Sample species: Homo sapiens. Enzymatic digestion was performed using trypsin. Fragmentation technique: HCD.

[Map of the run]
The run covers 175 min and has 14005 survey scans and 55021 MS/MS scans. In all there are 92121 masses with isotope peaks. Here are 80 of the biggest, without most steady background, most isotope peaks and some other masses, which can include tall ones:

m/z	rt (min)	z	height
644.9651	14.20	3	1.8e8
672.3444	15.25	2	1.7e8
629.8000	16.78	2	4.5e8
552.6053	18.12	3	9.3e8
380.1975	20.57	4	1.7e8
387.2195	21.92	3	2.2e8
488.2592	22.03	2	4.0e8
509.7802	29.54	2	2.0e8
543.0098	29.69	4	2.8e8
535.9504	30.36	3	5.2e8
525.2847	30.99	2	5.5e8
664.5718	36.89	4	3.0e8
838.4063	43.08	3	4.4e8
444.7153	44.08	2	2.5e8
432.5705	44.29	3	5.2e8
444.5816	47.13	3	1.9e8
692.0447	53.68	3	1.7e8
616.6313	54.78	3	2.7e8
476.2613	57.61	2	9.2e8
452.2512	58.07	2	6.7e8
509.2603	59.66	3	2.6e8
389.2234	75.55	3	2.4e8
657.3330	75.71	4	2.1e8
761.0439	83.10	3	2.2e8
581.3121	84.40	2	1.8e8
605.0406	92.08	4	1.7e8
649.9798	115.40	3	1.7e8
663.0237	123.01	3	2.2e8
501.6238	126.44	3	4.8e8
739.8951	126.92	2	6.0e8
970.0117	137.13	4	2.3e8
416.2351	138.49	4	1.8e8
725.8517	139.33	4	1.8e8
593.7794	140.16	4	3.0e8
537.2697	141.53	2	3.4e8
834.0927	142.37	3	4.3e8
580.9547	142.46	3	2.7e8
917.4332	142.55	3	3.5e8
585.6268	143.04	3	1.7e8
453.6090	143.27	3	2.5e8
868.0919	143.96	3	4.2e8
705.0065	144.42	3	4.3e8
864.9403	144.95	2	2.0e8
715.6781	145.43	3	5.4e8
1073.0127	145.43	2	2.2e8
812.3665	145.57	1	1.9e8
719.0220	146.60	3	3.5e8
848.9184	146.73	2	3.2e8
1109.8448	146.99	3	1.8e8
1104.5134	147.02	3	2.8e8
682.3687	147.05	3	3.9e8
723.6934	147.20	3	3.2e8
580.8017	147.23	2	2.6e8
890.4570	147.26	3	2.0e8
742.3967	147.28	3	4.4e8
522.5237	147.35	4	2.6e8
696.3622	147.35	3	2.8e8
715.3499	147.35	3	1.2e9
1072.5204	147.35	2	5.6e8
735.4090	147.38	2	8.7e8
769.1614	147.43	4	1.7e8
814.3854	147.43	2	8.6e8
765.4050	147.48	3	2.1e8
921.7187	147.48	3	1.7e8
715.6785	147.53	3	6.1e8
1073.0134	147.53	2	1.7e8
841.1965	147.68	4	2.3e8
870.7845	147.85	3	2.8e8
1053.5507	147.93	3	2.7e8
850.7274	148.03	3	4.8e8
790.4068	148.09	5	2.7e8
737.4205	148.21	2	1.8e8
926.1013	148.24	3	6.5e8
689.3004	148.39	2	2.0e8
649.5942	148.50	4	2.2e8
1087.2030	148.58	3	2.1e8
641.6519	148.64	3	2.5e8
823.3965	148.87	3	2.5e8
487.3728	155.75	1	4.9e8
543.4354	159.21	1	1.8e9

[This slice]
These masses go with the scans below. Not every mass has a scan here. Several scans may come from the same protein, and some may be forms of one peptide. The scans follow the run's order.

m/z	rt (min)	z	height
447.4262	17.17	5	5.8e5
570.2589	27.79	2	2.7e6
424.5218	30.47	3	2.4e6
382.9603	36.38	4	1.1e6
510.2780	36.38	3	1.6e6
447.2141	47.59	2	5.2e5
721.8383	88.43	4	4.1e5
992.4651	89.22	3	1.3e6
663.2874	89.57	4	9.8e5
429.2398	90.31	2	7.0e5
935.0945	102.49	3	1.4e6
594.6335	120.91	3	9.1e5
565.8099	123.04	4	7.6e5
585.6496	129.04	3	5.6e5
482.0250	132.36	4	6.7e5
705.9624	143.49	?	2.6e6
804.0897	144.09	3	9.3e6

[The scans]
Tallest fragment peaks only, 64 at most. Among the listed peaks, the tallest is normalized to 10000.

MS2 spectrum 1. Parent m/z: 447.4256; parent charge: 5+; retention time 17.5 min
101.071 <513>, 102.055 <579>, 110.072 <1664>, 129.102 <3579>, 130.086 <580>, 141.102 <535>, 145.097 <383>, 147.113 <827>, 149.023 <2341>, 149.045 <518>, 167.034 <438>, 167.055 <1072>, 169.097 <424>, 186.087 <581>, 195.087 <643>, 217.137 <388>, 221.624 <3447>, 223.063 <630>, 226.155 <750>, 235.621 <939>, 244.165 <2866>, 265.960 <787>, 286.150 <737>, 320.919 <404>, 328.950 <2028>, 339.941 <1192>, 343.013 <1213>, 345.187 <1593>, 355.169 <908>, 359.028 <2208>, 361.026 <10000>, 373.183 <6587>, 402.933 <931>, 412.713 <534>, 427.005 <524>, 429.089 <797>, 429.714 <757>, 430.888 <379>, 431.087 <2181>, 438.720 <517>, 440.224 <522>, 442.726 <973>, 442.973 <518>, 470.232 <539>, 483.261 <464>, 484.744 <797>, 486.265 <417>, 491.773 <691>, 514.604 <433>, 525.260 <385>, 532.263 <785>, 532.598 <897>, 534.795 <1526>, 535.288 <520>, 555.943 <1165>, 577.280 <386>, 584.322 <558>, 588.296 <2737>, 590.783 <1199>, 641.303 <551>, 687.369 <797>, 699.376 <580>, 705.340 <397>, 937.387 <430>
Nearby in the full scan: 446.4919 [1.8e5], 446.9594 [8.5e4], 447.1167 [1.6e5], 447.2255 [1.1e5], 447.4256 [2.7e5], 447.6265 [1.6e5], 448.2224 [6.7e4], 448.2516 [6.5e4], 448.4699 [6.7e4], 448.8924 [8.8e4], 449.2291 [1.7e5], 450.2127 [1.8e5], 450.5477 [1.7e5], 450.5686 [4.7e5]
Matched peaks:
373.183,b3
129.102,y1-H2O
244.165,y2
588.296,y5
110.072,imm. H
345.187,a3
590.783,y11++
555.943,y16+++
235.621,b4++
355.169,b3-H2O
532.598,y15+++ isotope
147.113,y1
484.744,y9++
687.369,y6
532.263,y15+++
226.155,y2-H2O
286.150,b2
130.086,y1-NH3
102.055,imm. E
641.303,y12++
470.232,b4
412.713,y7++
101.071,imm. Q
483.261,y4-H2O
What it could be:
* RESPPAGQKTPDSGHVSQEPK isolated at M+1 - 99%

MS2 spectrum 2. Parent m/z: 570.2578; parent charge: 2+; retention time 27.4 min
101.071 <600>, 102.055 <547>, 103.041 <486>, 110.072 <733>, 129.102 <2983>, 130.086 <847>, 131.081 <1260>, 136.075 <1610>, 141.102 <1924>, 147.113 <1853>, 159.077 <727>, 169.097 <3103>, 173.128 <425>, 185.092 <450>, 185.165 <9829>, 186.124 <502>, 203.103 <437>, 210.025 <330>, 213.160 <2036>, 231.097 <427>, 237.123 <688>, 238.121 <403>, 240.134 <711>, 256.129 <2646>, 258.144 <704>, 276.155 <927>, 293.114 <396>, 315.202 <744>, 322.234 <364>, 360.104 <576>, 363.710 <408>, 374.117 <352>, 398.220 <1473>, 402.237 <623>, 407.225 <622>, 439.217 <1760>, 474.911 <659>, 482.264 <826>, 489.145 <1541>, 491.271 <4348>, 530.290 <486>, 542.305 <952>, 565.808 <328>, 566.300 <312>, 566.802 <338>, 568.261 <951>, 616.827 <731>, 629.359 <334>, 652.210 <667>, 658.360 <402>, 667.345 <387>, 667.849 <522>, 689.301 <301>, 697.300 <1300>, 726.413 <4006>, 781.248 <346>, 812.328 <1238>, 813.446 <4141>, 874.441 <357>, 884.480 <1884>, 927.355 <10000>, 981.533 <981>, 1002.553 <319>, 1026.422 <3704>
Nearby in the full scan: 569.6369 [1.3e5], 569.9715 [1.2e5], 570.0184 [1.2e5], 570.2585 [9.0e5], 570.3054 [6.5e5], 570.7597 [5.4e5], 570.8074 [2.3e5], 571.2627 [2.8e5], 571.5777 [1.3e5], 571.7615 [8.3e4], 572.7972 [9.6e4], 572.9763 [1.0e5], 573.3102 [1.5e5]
Matched peaks:
927.355,y7
185.165,a2
1026.422,y8
129.102,y1-H2O
213.160,b2
147.113,y1
439.217,y3
136.075,imm. Y
489.145,internal-DDEE
697.300,y5
812.328,y6
568.261,y4
276.155,y2
130.086,y1-NH3
258.144,y2-H2O
360.104,internal-DDE
102.055,imm. E
293.114,internal-EY
374.117,internal-DEE
What it could be:
* IVDDEEYEK - 50%
* VIDDEEYEK - 45%
Different peptides fit this precursor.
Another precursor seems to contribute: SAPASPVQSPAK (2+, m/z 570.31): b2 159.077, b3 256.129, y3 315.202, y5 530.290, y6 629.359, y7 726.413, y8 813.446, y9 884.480, y10 981.533

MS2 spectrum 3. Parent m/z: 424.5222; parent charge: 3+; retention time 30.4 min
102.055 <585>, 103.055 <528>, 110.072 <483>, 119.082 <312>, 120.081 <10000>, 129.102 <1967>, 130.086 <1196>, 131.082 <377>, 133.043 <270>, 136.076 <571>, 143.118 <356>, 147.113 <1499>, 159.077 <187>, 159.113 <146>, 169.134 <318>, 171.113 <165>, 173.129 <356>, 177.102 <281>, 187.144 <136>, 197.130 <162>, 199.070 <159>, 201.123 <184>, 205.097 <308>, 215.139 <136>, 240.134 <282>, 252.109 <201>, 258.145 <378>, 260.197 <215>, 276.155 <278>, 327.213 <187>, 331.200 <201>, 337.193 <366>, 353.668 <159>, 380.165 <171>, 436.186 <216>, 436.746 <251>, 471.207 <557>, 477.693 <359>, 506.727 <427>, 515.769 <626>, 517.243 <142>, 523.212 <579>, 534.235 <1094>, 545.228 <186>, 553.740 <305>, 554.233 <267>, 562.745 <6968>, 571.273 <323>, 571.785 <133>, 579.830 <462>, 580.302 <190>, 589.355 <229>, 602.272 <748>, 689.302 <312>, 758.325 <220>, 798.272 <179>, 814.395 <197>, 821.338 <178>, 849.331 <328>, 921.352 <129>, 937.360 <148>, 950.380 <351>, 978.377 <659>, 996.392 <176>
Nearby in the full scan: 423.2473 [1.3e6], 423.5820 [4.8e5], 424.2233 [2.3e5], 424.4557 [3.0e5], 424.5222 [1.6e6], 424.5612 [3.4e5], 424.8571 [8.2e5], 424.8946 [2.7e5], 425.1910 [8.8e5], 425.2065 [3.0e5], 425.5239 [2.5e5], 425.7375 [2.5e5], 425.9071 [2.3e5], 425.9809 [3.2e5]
Matched peaks:
120.081,imm. F
562.745,y9++
129.102,y1-H2O
147.113,y1
130.086,y1-NH3
534.235,y8++
102.055,imm. E
258.145,y2-H2O
477.693,y7++
143.118,internal-GI-CO
205.097,b2
553.740,y9-H2O++
177.102,a2
276.155,y2
133.043,imm. C(cam)
554.233,y9-NH3++
436.186,y3
327.213,internal-GIR
798.272,y6
171.113,internal-GI
What it could be:
* FGIRC(cam)DSC(cam)EK - 99%

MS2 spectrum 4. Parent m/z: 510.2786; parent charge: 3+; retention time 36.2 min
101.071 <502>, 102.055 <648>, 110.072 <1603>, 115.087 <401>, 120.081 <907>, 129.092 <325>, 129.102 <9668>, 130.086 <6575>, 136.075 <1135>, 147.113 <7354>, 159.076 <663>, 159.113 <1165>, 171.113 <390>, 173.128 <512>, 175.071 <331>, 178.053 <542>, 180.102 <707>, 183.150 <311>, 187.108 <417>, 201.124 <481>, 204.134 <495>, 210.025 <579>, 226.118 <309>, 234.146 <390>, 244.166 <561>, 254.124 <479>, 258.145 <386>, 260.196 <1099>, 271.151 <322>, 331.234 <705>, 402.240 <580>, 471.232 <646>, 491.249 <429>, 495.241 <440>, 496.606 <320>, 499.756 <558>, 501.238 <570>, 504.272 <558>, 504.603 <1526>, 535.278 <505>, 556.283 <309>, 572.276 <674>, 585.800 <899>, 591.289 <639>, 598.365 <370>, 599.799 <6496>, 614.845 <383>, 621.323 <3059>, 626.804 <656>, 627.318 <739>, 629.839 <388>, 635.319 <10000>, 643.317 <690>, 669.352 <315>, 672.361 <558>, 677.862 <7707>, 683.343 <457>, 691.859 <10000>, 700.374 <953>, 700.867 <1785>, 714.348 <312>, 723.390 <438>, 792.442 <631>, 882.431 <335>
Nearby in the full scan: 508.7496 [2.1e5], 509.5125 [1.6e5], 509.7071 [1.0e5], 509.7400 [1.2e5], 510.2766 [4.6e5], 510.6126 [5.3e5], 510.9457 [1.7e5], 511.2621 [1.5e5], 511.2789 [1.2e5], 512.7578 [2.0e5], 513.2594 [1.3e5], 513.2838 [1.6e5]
Matched peaks:
635.319,b12++
691.859,b13++
129.102,y1-H2O
147.113,y1
130.086,y1-NH3
599.799,b11++
621.323,y12-NH3++
504.603,precursor-NH3+++
260.196,y2
585.800,y11-NH3++
331.234,y3
643.317,b6
572.276,b5
626.804,b12-NH3++
102.055,imm. E
471.232,b4
591.289,b11-NH3++
504.272,precursor-H2O+++
499.756,b9++
535.278,b10++
101.071,imm. Q
254.124,b2-NH3
683.343,b13-NH3++
491.249,b9-NH3++
629.839,y12++
271.151,b2
714.348,b7
What it could be:
* NRAETAAQRAEALK - 99%

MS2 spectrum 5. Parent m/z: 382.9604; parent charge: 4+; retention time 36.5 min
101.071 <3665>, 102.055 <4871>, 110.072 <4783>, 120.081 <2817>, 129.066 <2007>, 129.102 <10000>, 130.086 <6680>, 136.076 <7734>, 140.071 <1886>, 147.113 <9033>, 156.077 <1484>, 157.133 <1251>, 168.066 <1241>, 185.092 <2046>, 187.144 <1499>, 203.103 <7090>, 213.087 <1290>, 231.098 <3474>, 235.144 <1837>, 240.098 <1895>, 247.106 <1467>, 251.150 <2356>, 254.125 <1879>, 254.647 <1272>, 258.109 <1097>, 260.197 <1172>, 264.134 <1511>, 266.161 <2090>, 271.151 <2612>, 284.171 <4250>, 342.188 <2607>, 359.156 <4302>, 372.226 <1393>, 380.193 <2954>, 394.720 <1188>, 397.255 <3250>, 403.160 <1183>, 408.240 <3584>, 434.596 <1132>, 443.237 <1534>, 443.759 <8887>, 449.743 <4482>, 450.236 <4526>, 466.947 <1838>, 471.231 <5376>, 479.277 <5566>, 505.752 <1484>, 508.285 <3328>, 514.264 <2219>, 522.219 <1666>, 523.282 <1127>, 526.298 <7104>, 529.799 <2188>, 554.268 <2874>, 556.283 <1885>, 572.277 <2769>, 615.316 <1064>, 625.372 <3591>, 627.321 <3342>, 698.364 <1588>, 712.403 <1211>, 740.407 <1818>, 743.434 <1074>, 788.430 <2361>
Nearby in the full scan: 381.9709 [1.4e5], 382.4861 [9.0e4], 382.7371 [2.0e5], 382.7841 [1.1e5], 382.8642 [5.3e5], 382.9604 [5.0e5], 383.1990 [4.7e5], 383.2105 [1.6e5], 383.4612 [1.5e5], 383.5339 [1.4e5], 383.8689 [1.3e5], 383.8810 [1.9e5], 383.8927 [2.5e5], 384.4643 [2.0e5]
Same neutral mass as scan 4, in a different charge state and at about the same time. The peaks in common include that scan's b2, b4, b5, y1 and y2.
Matched peaks:
129.102,y1-H2O
147.113,y1
443.759,y8++
130.086,y1-NH3
479.277,y9++
471.231,b4
102.055,imm. E
101.071,imm. Q
408.240,y7++
554.268,b5-H2O
572.277,b5
271.151,b2
342.188,b3
529.799,y10++
266.161,y5++
254.125,b2-NH3
443.237,a4
260.197,y2
What it could be:
* NRAETAAQRAEALK - 99%
Another precursor seems to contribute: TEQYVELHK (3+, m/z 382.86): b2 231.098, y2 284.171, b3 359.156, y3 397.255, b4 522.219, y4 526.298, y6 788.430

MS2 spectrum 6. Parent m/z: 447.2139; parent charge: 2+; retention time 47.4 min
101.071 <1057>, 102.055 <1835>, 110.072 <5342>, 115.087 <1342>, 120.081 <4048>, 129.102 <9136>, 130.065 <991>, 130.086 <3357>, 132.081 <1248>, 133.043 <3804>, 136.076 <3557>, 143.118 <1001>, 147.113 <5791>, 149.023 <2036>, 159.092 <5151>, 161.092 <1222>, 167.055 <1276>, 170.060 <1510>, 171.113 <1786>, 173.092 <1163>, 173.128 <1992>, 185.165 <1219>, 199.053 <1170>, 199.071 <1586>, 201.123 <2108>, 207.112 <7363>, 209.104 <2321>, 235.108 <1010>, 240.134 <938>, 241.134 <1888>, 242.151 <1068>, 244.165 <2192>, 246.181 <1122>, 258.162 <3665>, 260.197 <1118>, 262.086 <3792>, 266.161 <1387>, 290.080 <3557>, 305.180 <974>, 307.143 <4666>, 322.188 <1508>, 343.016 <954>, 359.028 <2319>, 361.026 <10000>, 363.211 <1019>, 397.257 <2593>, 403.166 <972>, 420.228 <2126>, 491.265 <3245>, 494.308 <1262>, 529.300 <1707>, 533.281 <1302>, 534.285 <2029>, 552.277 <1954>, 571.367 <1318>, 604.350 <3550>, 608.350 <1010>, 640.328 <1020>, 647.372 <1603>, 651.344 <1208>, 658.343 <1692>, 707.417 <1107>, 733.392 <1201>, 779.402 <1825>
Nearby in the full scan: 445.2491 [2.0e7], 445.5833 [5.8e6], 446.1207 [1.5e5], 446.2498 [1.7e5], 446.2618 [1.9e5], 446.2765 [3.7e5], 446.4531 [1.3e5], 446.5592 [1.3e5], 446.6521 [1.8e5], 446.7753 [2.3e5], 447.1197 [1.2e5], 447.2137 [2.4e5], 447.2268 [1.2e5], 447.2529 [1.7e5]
Matched peaks:
129.102,y1-H2O
147.113,y1
133.043,a1
262.086,a2
290.080,b2
604.350,y5
130.086,y1-NH3
491.265,y4
420.228,y3
102.055,imm. E
733.392,y6
260.197,y2
403.166,b3
What it could be:
* C(cam)ELAC(cam)IK - 98%

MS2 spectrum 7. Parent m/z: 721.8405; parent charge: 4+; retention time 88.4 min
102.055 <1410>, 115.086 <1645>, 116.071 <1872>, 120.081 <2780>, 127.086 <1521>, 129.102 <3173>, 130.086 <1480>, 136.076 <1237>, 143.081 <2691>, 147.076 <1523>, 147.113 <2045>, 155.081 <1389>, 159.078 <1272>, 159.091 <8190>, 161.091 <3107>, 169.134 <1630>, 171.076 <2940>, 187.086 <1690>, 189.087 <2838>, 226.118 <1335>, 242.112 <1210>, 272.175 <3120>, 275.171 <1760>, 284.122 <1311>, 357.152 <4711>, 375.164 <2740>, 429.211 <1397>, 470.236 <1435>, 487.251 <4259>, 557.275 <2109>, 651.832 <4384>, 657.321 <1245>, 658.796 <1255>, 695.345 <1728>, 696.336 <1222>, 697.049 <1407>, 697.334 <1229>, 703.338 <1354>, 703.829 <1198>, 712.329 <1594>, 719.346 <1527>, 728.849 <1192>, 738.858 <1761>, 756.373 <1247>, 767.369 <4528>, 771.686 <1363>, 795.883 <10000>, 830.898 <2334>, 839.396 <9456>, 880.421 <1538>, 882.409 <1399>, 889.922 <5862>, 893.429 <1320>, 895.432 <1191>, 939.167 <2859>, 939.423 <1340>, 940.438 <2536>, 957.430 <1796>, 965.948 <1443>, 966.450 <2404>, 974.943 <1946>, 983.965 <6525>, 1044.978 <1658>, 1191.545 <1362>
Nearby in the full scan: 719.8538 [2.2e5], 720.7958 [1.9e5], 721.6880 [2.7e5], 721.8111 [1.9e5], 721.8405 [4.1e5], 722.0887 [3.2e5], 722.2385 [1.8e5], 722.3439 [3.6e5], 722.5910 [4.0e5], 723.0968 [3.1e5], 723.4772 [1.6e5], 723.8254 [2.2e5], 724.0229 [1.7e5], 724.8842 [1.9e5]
Matched peaks:
795.883,y17++
839.396,y18++
159.091,imm. W
983.965,y21++
889.922,y19++
357.152,b3-H2O
767.369,y16++
651.832,y13++
487.251,y5
129.102,y1-H2O
161.091,a2
171.076,b2-H2O
189.087,b2
375.164,b3
940.438,y20++
830.898,y18-NH3++
147.113,y1
974.943,y21-H2O++
738.858,y15++
275.171,y3
695.345,y14++
187.086,y4-NH3++
127.086,internal-PG-CO
130.086,y1-NH3
470.236,b4-H2O
102.055,imm. E
429.211,internal-WLE
155.081,internal-PG
703.338,y7-H2O
284.122,internal-PDA
242.112,internal-SPG
What it could be:
* STWLEDSVSTTSGGSSPGPSRSPHPDAGK - 99%

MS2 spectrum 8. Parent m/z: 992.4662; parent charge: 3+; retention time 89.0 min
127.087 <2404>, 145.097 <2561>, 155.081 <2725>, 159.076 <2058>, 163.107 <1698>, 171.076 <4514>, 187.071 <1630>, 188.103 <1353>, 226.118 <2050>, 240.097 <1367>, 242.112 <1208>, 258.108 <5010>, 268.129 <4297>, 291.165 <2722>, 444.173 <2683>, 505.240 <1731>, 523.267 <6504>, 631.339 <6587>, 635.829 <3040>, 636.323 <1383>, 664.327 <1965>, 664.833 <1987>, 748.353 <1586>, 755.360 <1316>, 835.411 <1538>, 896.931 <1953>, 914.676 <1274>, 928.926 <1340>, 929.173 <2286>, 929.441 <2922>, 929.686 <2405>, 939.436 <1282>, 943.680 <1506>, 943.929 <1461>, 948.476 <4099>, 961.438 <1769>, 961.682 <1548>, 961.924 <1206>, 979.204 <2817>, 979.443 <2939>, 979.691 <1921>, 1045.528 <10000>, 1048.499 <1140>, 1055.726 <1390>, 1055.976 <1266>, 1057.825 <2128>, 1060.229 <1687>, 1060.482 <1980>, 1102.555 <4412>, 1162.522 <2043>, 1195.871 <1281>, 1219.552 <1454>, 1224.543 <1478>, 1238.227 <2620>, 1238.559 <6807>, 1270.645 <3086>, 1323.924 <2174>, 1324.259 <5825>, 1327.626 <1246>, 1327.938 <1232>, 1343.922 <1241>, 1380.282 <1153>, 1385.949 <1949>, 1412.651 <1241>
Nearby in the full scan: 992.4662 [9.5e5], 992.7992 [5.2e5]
Matched peaks: no assignments
What it could be: no confident match

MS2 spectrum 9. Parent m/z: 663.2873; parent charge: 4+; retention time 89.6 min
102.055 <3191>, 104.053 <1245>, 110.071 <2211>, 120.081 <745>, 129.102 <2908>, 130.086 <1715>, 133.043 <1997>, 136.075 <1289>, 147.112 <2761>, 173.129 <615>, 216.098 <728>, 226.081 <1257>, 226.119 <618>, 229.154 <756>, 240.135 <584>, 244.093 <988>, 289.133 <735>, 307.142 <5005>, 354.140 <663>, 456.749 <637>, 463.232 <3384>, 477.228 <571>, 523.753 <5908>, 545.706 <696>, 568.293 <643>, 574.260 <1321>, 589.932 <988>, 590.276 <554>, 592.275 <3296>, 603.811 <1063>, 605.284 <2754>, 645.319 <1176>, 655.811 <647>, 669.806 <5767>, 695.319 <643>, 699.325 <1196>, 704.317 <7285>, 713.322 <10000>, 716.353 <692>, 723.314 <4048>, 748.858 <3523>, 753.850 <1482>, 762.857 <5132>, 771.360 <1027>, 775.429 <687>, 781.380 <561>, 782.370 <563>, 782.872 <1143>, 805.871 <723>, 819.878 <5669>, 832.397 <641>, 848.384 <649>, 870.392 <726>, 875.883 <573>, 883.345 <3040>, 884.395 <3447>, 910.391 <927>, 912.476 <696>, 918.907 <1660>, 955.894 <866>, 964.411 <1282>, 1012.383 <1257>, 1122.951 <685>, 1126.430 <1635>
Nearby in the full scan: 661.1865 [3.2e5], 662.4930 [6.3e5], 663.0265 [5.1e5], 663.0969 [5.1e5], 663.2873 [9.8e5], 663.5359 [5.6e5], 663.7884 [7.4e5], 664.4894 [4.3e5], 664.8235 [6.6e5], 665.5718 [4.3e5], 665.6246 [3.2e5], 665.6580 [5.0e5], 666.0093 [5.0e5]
Matched peaks:
713.322,b12++
704.317,b12-H2O++
523.753,b9++
669.806,b11++
819.878,b14++
762.857,b13++
307.142,y2
723.314,y6
884.395,b15++
463.232,y4
592.275,y5
102.055,imm. E
883.345,y7
129.102,y1-H2O
147.112,y1
605.284,b10++
133.043,imm. C(cam)
130.086,y1-NH3
1126.430,y9
753.850,b13-H2O++
574.260,y5-H2O
136.075,imm. Y
964.411,b16++
226.081,internal-NE-H2O
1012.383,y8
104.053,imm. M
244.093,internal-NE
589.932,b15+++
955.894,b16-NH3++
289.133,y2-H2O
216.098,internal-NE-CO
875.883,b15-NH3++
What it could be:
* RPEGRTYADYESVNEC(cam)MEGVC(cam)K - 99%

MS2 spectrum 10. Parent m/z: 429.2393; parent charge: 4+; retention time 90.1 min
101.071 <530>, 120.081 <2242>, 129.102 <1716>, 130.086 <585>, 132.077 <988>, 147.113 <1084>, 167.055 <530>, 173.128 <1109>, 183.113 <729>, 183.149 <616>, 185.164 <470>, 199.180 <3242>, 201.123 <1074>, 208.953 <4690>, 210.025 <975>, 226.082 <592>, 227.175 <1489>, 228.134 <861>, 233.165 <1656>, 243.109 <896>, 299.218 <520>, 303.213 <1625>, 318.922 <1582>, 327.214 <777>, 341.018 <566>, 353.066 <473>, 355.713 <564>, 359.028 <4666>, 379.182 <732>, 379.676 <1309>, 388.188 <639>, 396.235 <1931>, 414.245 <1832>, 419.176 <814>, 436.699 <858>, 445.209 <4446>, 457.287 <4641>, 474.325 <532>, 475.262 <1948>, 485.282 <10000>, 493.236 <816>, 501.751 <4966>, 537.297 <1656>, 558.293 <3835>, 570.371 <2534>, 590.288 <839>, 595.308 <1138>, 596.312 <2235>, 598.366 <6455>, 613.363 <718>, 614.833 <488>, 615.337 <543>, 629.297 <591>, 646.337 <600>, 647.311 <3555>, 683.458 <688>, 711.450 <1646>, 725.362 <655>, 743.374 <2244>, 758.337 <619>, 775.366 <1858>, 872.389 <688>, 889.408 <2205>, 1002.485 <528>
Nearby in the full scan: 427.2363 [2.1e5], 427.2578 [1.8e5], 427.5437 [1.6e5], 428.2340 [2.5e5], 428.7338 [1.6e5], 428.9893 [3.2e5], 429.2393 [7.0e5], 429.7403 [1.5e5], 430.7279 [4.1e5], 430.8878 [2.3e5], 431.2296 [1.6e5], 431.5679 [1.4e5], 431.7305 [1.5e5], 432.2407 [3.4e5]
Matched peaks:
485.282,b5
598.366,b6
501.751,y9++
457.287,a5
445.209,y8++
558.293,y10++
647.311,y6
199.180,internal-LL-CO
570.371,a6
889.408,y8
475.262,y4
396.235,b4-H2O
775.366,y7
414.245,b4
129.102,y1-H2O
711.450,b7
303.213,y2
227.175,internal-LL
379.676,y7-NH3++
173.128,internal-IS-CO
147.113,y1
201.123,internal-IS
243.109,internal-NQ
228.134,internal-LN
436.699,y8-NH3++
590.288,y5
493.236,y9-NH3++
327.214,b3
379.182,y7-H2O++
183.113,internal-IS-H2O
683.458,a7
872.389,y8-NH3
388.188,y7++
758.337,y7-NH3
629.297,y6-H2O
130.086,y1-NH3
615.337,y11++ isotope
101.071,imm. Q
1002.485,y9
299.218,a3
614.833,y11++
What it could be:
* RGISALLLNQGDGDRK isolated at M+1 - 99%

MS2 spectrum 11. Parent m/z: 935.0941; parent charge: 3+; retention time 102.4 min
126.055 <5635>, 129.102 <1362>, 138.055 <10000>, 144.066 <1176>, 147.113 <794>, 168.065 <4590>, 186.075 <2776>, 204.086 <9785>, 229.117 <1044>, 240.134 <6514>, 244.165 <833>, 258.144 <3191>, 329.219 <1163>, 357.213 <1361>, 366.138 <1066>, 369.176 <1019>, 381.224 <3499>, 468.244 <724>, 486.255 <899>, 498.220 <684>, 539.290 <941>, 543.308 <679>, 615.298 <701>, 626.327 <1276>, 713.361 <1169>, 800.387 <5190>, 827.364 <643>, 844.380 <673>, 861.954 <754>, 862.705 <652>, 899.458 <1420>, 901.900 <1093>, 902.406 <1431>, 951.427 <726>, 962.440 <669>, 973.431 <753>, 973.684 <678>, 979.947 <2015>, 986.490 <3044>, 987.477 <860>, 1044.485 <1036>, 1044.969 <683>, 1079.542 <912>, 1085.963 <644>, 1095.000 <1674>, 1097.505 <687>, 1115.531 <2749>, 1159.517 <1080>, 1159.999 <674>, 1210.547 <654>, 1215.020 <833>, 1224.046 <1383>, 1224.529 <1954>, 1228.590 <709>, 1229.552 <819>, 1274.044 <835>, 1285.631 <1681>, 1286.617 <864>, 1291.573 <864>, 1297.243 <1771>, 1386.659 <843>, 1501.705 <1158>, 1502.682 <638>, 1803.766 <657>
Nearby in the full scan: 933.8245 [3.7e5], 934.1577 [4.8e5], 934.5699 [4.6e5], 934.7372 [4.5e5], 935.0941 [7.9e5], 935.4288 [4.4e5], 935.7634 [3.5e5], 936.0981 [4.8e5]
Matched peaks:
240.134,b3-H2O
800.387,y8
381.224,y3
258.144,b3
986.490,y10
1115.531,y11
979.947,y20++
1285.631,y13
1095.000,y22++
902.406,b9
899.458,y9
1224.046,y24++
129.102,y1-H2O
357.213,b4
626.327,y6
713.361,y7
329.219,a4
1501.705,y15
901.900,y18++
1159.517,y23++
229.117,internal-VE
1044.485,y21++
539.290,y5
486.255,b5
1386.659,y14
1215.020,y24-H2O++
147.113,y1
951.427,y19++
468.244,b5-H2O
615.298,b6
1097.505,y11-H2O
844.380,y17++
827.364,b8-H2O
What it could be:
* ASVVEETEGVDGEDTGLESVSSSGTPHK - 99%

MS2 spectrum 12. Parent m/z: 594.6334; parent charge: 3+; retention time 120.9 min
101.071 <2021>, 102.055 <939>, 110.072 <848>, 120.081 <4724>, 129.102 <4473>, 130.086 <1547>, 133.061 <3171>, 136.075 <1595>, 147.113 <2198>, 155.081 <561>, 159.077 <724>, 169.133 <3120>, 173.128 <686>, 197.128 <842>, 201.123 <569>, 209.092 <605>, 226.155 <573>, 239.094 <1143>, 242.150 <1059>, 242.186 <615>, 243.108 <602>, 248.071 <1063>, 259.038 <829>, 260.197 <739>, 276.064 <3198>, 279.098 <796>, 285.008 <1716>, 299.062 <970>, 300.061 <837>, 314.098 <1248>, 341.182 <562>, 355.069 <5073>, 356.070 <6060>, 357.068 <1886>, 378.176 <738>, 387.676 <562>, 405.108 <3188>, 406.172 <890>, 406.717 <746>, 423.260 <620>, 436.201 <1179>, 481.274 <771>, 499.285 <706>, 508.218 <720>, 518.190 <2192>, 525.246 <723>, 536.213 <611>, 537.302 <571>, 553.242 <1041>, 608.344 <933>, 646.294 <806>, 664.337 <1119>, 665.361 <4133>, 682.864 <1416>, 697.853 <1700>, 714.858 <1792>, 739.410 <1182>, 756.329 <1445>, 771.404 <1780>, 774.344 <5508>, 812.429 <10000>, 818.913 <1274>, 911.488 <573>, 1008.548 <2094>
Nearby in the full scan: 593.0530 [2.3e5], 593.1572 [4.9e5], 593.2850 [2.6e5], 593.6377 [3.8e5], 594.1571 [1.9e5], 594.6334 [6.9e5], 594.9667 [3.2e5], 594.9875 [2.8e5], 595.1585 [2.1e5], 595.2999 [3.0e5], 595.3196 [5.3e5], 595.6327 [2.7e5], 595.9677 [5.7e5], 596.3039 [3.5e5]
Matched peaks:
812.429,y7
774.344,b6
120.081,imm. F
129.102,y1-H2O
665.361,y6
276.064,b2
405.108,b3
169.133,internal-PV-CO
147.113,y1
518.190,b4
1008.548,y9
101.071,imm. Q
136.075,imm. Y
130.086,y1-NH3
756.329,b6-H2O
436.201,b7++
248.071,a2
102.055,imm. E
608.344,y5
406.172,internal-GANY
197.128,internal-PV
406.717,y7++
260.197,y2
499.285,internal-EIKQ
423.260,y3
242.186,y2-H2O
243.108,internal-GAN
537.302,y4
387.676,b6++
What it could be:
* DC(cam)EIKQPVFGANYIK - 99%

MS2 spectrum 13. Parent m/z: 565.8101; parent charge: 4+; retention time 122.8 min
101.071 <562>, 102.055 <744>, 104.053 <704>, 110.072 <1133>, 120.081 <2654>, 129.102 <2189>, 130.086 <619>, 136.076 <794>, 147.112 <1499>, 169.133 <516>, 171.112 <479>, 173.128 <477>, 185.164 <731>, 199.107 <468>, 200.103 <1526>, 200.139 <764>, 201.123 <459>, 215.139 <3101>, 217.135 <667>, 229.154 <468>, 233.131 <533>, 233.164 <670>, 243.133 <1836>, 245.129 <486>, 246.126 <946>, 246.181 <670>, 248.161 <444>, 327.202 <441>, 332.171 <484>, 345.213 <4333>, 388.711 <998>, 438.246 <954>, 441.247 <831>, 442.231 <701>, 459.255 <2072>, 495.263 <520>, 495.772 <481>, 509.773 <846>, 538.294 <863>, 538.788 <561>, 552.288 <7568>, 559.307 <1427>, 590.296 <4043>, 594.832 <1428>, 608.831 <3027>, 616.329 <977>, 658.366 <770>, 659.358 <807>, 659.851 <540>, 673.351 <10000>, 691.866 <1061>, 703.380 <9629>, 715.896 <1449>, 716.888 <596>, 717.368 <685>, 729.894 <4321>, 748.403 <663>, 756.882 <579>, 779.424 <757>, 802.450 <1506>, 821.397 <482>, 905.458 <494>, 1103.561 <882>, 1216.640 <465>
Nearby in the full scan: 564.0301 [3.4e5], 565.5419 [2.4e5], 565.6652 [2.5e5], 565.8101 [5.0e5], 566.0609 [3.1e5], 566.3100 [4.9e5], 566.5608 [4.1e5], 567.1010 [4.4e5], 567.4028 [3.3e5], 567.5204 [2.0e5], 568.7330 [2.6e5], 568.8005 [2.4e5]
Matched peaks:
673.351,b13++
703.380,y6
345.213,y3
729.894,b14++
590.296,y5
215.139,a2
129.102,y1-H2O
459.255,y4
243.133,b2
802.450,y7
147.112,y1
559.307,b10++
110.072,imm. H
616.329,b12++
509.773,b9++
441.247,y4-H2O
779.424,b15++
102.055,imm. E
104.053,imm. M
442.231,y4-NH3
217.135,internal-IM-CO
130.086,y1-NH3
101.071,imm. Q
905.458,b8
245.129,internal-IM
171.112,internal-PT-CO
199.107,internal-PT
248.161,y2
327.202,y3-H2O
What it could be:
* LEPGSRHQLVGGNLVIMNPTK - 99%

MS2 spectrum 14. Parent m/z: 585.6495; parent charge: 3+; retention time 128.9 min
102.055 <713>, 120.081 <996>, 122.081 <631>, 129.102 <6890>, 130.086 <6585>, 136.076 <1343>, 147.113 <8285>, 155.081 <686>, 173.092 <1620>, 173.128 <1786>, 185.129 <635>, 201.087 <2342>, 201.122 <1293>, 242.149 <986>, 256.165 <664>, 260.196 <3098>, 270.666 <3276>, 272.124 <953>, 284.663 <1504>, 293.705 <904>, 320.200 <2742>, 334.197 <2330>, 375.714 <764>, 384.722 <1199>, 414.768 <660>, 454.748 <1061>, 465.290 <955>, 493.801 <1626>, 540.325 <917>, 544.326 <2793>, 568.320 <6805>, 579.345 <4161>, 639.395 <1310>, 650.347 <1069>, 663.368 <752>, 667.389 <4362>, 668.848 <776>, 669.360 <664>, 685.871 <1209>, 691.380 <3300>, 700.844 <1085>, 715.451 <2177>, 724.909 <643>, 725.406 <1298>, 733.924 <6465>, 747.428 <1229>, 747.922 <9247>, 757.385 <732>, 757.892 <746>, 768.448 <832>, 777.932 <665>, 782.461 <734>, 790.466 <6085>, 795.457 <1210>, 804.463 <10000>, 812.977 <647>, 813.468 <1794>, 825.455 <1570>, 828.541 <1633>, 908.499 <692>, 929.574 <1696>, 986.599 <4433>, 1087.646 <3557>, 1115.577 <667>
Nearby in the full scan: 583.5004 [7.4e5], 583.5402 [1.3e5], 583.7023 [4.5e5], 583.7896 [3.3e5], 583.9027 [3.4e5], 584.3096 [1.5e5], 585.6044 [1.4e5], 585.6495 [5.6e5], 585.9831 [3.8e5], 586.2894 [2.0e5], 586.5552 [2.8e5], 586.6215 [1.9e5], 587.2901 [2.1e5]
Matched peaks:
147.113,y1
129.102,y1-H2O
130.086,y1-NH3
201.087,b2
173.092,a2
201.122,y2-NH3
685.871,y13++
650.347,y12++
272.124,b3
102.055,imm. E
1115.577,y10
777.932,y15++
What it could be:
* AEALAALQAANEDLRAK - 90%

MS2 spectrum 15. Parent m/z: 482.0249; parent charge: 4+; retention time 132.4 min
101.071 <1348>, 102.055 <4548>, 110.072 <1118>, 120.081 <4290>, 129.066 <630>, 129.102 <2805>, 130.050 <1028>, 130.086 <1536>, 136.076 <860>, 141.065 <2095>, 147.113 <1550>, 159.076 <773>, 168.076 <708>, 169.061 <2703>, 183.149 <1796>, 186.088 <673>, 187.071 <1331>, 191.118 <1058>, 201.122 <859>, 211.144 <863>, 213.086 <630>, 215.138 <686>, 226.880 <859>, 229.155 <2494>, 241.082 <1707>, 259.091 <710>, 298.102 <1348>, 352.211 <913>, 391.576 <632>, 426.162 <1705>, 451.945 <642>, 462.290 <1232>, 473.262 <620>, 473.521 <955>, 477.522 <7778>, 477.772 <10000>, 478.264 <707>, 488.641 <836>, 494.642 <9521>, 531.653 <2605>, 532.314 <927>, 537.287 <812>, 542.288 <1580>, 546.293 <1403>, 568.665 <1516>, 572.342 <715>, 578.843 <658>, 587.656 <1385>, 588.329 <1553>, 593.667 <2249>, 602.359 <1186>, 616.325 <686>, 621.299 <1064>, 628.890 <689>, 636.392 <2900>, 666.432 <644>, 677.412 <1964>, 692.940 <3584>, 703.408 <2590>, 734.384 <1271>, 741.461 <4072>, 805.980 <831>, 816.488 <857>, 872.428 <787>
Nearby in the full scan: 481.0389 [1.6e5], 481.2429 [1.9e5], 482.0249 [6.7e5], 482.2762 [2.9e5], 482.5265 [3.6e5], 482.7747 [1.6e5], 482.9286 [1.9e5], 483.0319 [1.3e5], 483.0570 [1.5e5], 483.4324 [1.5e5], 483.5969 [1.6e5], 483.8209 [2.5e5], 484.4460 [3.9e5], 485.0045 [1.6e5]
Matched peaks:
477.772,precursor-NH3++++
494.642,y13+++
477.522,precursor-H2O++++
102.055,imm. E
741.461,y13++
692.940,y12++
636.392,y11++
129.102,y1-H2O
169.061,b2-NH3
703.408,y6
593.667,b16+++
183.149,internal-PL-CO
241.082,internal-EE-H2O
426.162,b4-H2O
147.113,y1
130.086,y1-NH3
546.293,b10-H2O++
101.071,a1
298.102,b3-NH3
187.071,internal-GE
462.290,y12+++
602.359,y5
352.211,y6++
211.144,internal-PL
201.122,internal-LS
816.488,y7
805.980,y14++
159.076,internal-GE-CO
259.091,internal-EE
168.076,b2-H2O
215.138,internal-LT
186.088,b2
666.432,internal-PLVRLS
391.576,y10+++
What it could be:
* QGEEPLVRLSLTERLGK - 99%

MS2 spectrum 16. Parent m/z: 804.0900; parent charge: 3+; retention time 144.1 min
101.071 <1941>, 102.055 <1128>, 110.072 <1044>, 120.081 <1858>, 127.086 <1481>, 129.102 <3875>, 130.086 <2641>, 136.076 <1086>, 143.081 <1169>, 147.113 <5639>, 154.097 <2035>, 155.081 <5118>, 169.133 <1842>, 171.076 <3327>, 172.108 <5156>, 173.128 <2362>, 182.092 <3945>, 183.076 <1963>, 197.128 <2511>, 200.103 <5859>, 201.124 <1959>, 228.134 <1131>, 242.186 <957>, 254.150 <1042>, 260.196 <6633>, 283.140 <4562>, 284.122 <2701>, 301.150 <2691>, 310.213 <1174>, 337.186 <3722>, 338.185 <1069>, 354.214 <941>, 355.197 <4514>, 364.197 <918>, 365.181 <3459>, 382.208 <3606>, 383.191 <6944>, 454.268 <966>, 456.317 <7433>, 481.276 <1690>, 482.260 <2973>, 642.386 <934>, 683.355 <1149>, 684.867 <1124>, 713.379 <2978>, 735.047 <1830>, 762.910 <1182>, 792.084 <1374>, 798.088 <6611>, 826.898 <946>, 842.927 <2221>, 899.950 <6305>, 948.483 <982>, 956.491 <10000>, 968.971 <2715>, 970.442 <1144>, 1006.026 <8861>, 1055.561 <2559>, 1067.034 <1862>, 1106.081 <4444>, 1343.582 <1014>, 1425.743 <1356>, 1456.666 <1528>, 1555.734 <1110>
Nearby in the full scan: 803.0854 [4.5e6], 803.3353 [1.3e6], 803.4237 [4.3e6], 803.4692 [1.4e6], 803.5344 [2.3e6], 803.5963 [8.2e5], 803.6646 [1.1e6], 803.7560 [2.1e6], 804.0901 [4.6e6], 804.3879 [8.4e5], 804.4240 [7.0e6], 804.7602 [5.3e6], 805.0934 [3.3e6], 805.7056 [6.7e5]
Matched peaks:
956.491,y16++
1006.026,y17++
456.317,y4
383.191,b4-NH3
260.196,y2
798.088,precursor-H2O+++
899.950,y15++
200.103,b2
147.113,y1
172.108,a2
155.081,internal-GP
283.140,b3-H2O
1106.081,y19++
182.092,b2-H2O
129.102,y1-H2O
382.208,b4-H2O
713.379,y12++
482.260,b5-NH3
968.971,b17-H2O++
284.122,b3-NH3
301.150,b3
130.086,y1-NH3
1055.561,y18++
197.128,internal-PV
173.128,internal-TV-CO
842.927,y14++
183.076,b2-NH3
201.124,internal-TV
101.071,a1
1067.034,b19-H2O++
120.081,imm. F
169.133,internal-PV-CO
481.276,b5-H2O
127.086,internal-GP-CO
1425.743,y12
762.910,y13++
310.213,internal-PVI
228.134,internal-LN
102.055,imm. E
684.867,y11++
136.076,imm. Y
254.150,internal-VGP
242.186,y2-H2O
642.386,y6
What it could be:
* QATVVLNC(cam)VGPYRFYGEPVIK - 99%

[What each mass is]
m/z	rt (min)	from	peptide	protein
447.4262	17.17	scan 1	RESPPAGQKTPDSGHVSQEPK isolated at M+1	RAP1GAP
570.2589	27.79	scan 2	IVDDEEYEK (uncertain)	SLC8A2, if the peptide is right
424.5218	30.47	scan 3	FGIRC(cam)DSC(cam)EK	ABLIM2
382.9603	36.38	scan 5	NRAETAAQRAEALK	RAP1GAP
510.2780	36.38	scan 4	NRAETAAQRAEALK	RAP1GAP
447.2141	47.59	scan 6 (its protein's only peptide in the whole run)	C(cam)ELAC(cam)IK	SNED1 (rests on one peptide)
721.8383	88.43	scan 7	STWLEDSVSTTSGGSSPGPSRSPHPDAGK	RAP1GAP
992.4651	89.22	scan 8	unknown	-
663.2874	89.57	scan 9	RPEGRTYADYESVNEC(cam)MEGVC(cam)K	ERH
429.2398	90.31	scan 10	RGISALLLNQGDGDRK isolated at M+1	SLC8A2
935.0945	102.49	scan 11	ASVVEETEGVDGEDTGLESVSSSGTPHK	RAP1GAP
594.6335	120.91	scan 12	DC(cam)EIKQPVFGANYIK	WBP2
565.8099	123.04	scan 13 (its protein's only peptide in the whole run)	LEPGSRHQLVGGNLVIMNPTK	CNTN2 (rests on one peptide)
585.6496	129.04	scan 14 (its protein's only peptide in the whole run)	AEALAALQAANEDLRAK	JAKMIP3 (rests on one peptide)
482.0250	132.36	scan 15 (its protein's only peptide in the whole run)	QGEEPLVRLSLTERLGK	ZC3H11A (rests on one peptide)
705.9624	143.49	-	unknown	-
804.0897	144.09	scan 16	QATVVLNC(cam)VGPYRFYGEPVIK	SCCPDH

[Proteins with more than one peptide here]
- Scans 1, 4, 5, 7 and 11: 4 peptides of Rap1 GTPase-activating protein 1 (RAP1GAP, P47736). These scans cover residues 513-533, 550-563, 576-603 and 610-638 of its 663 residues.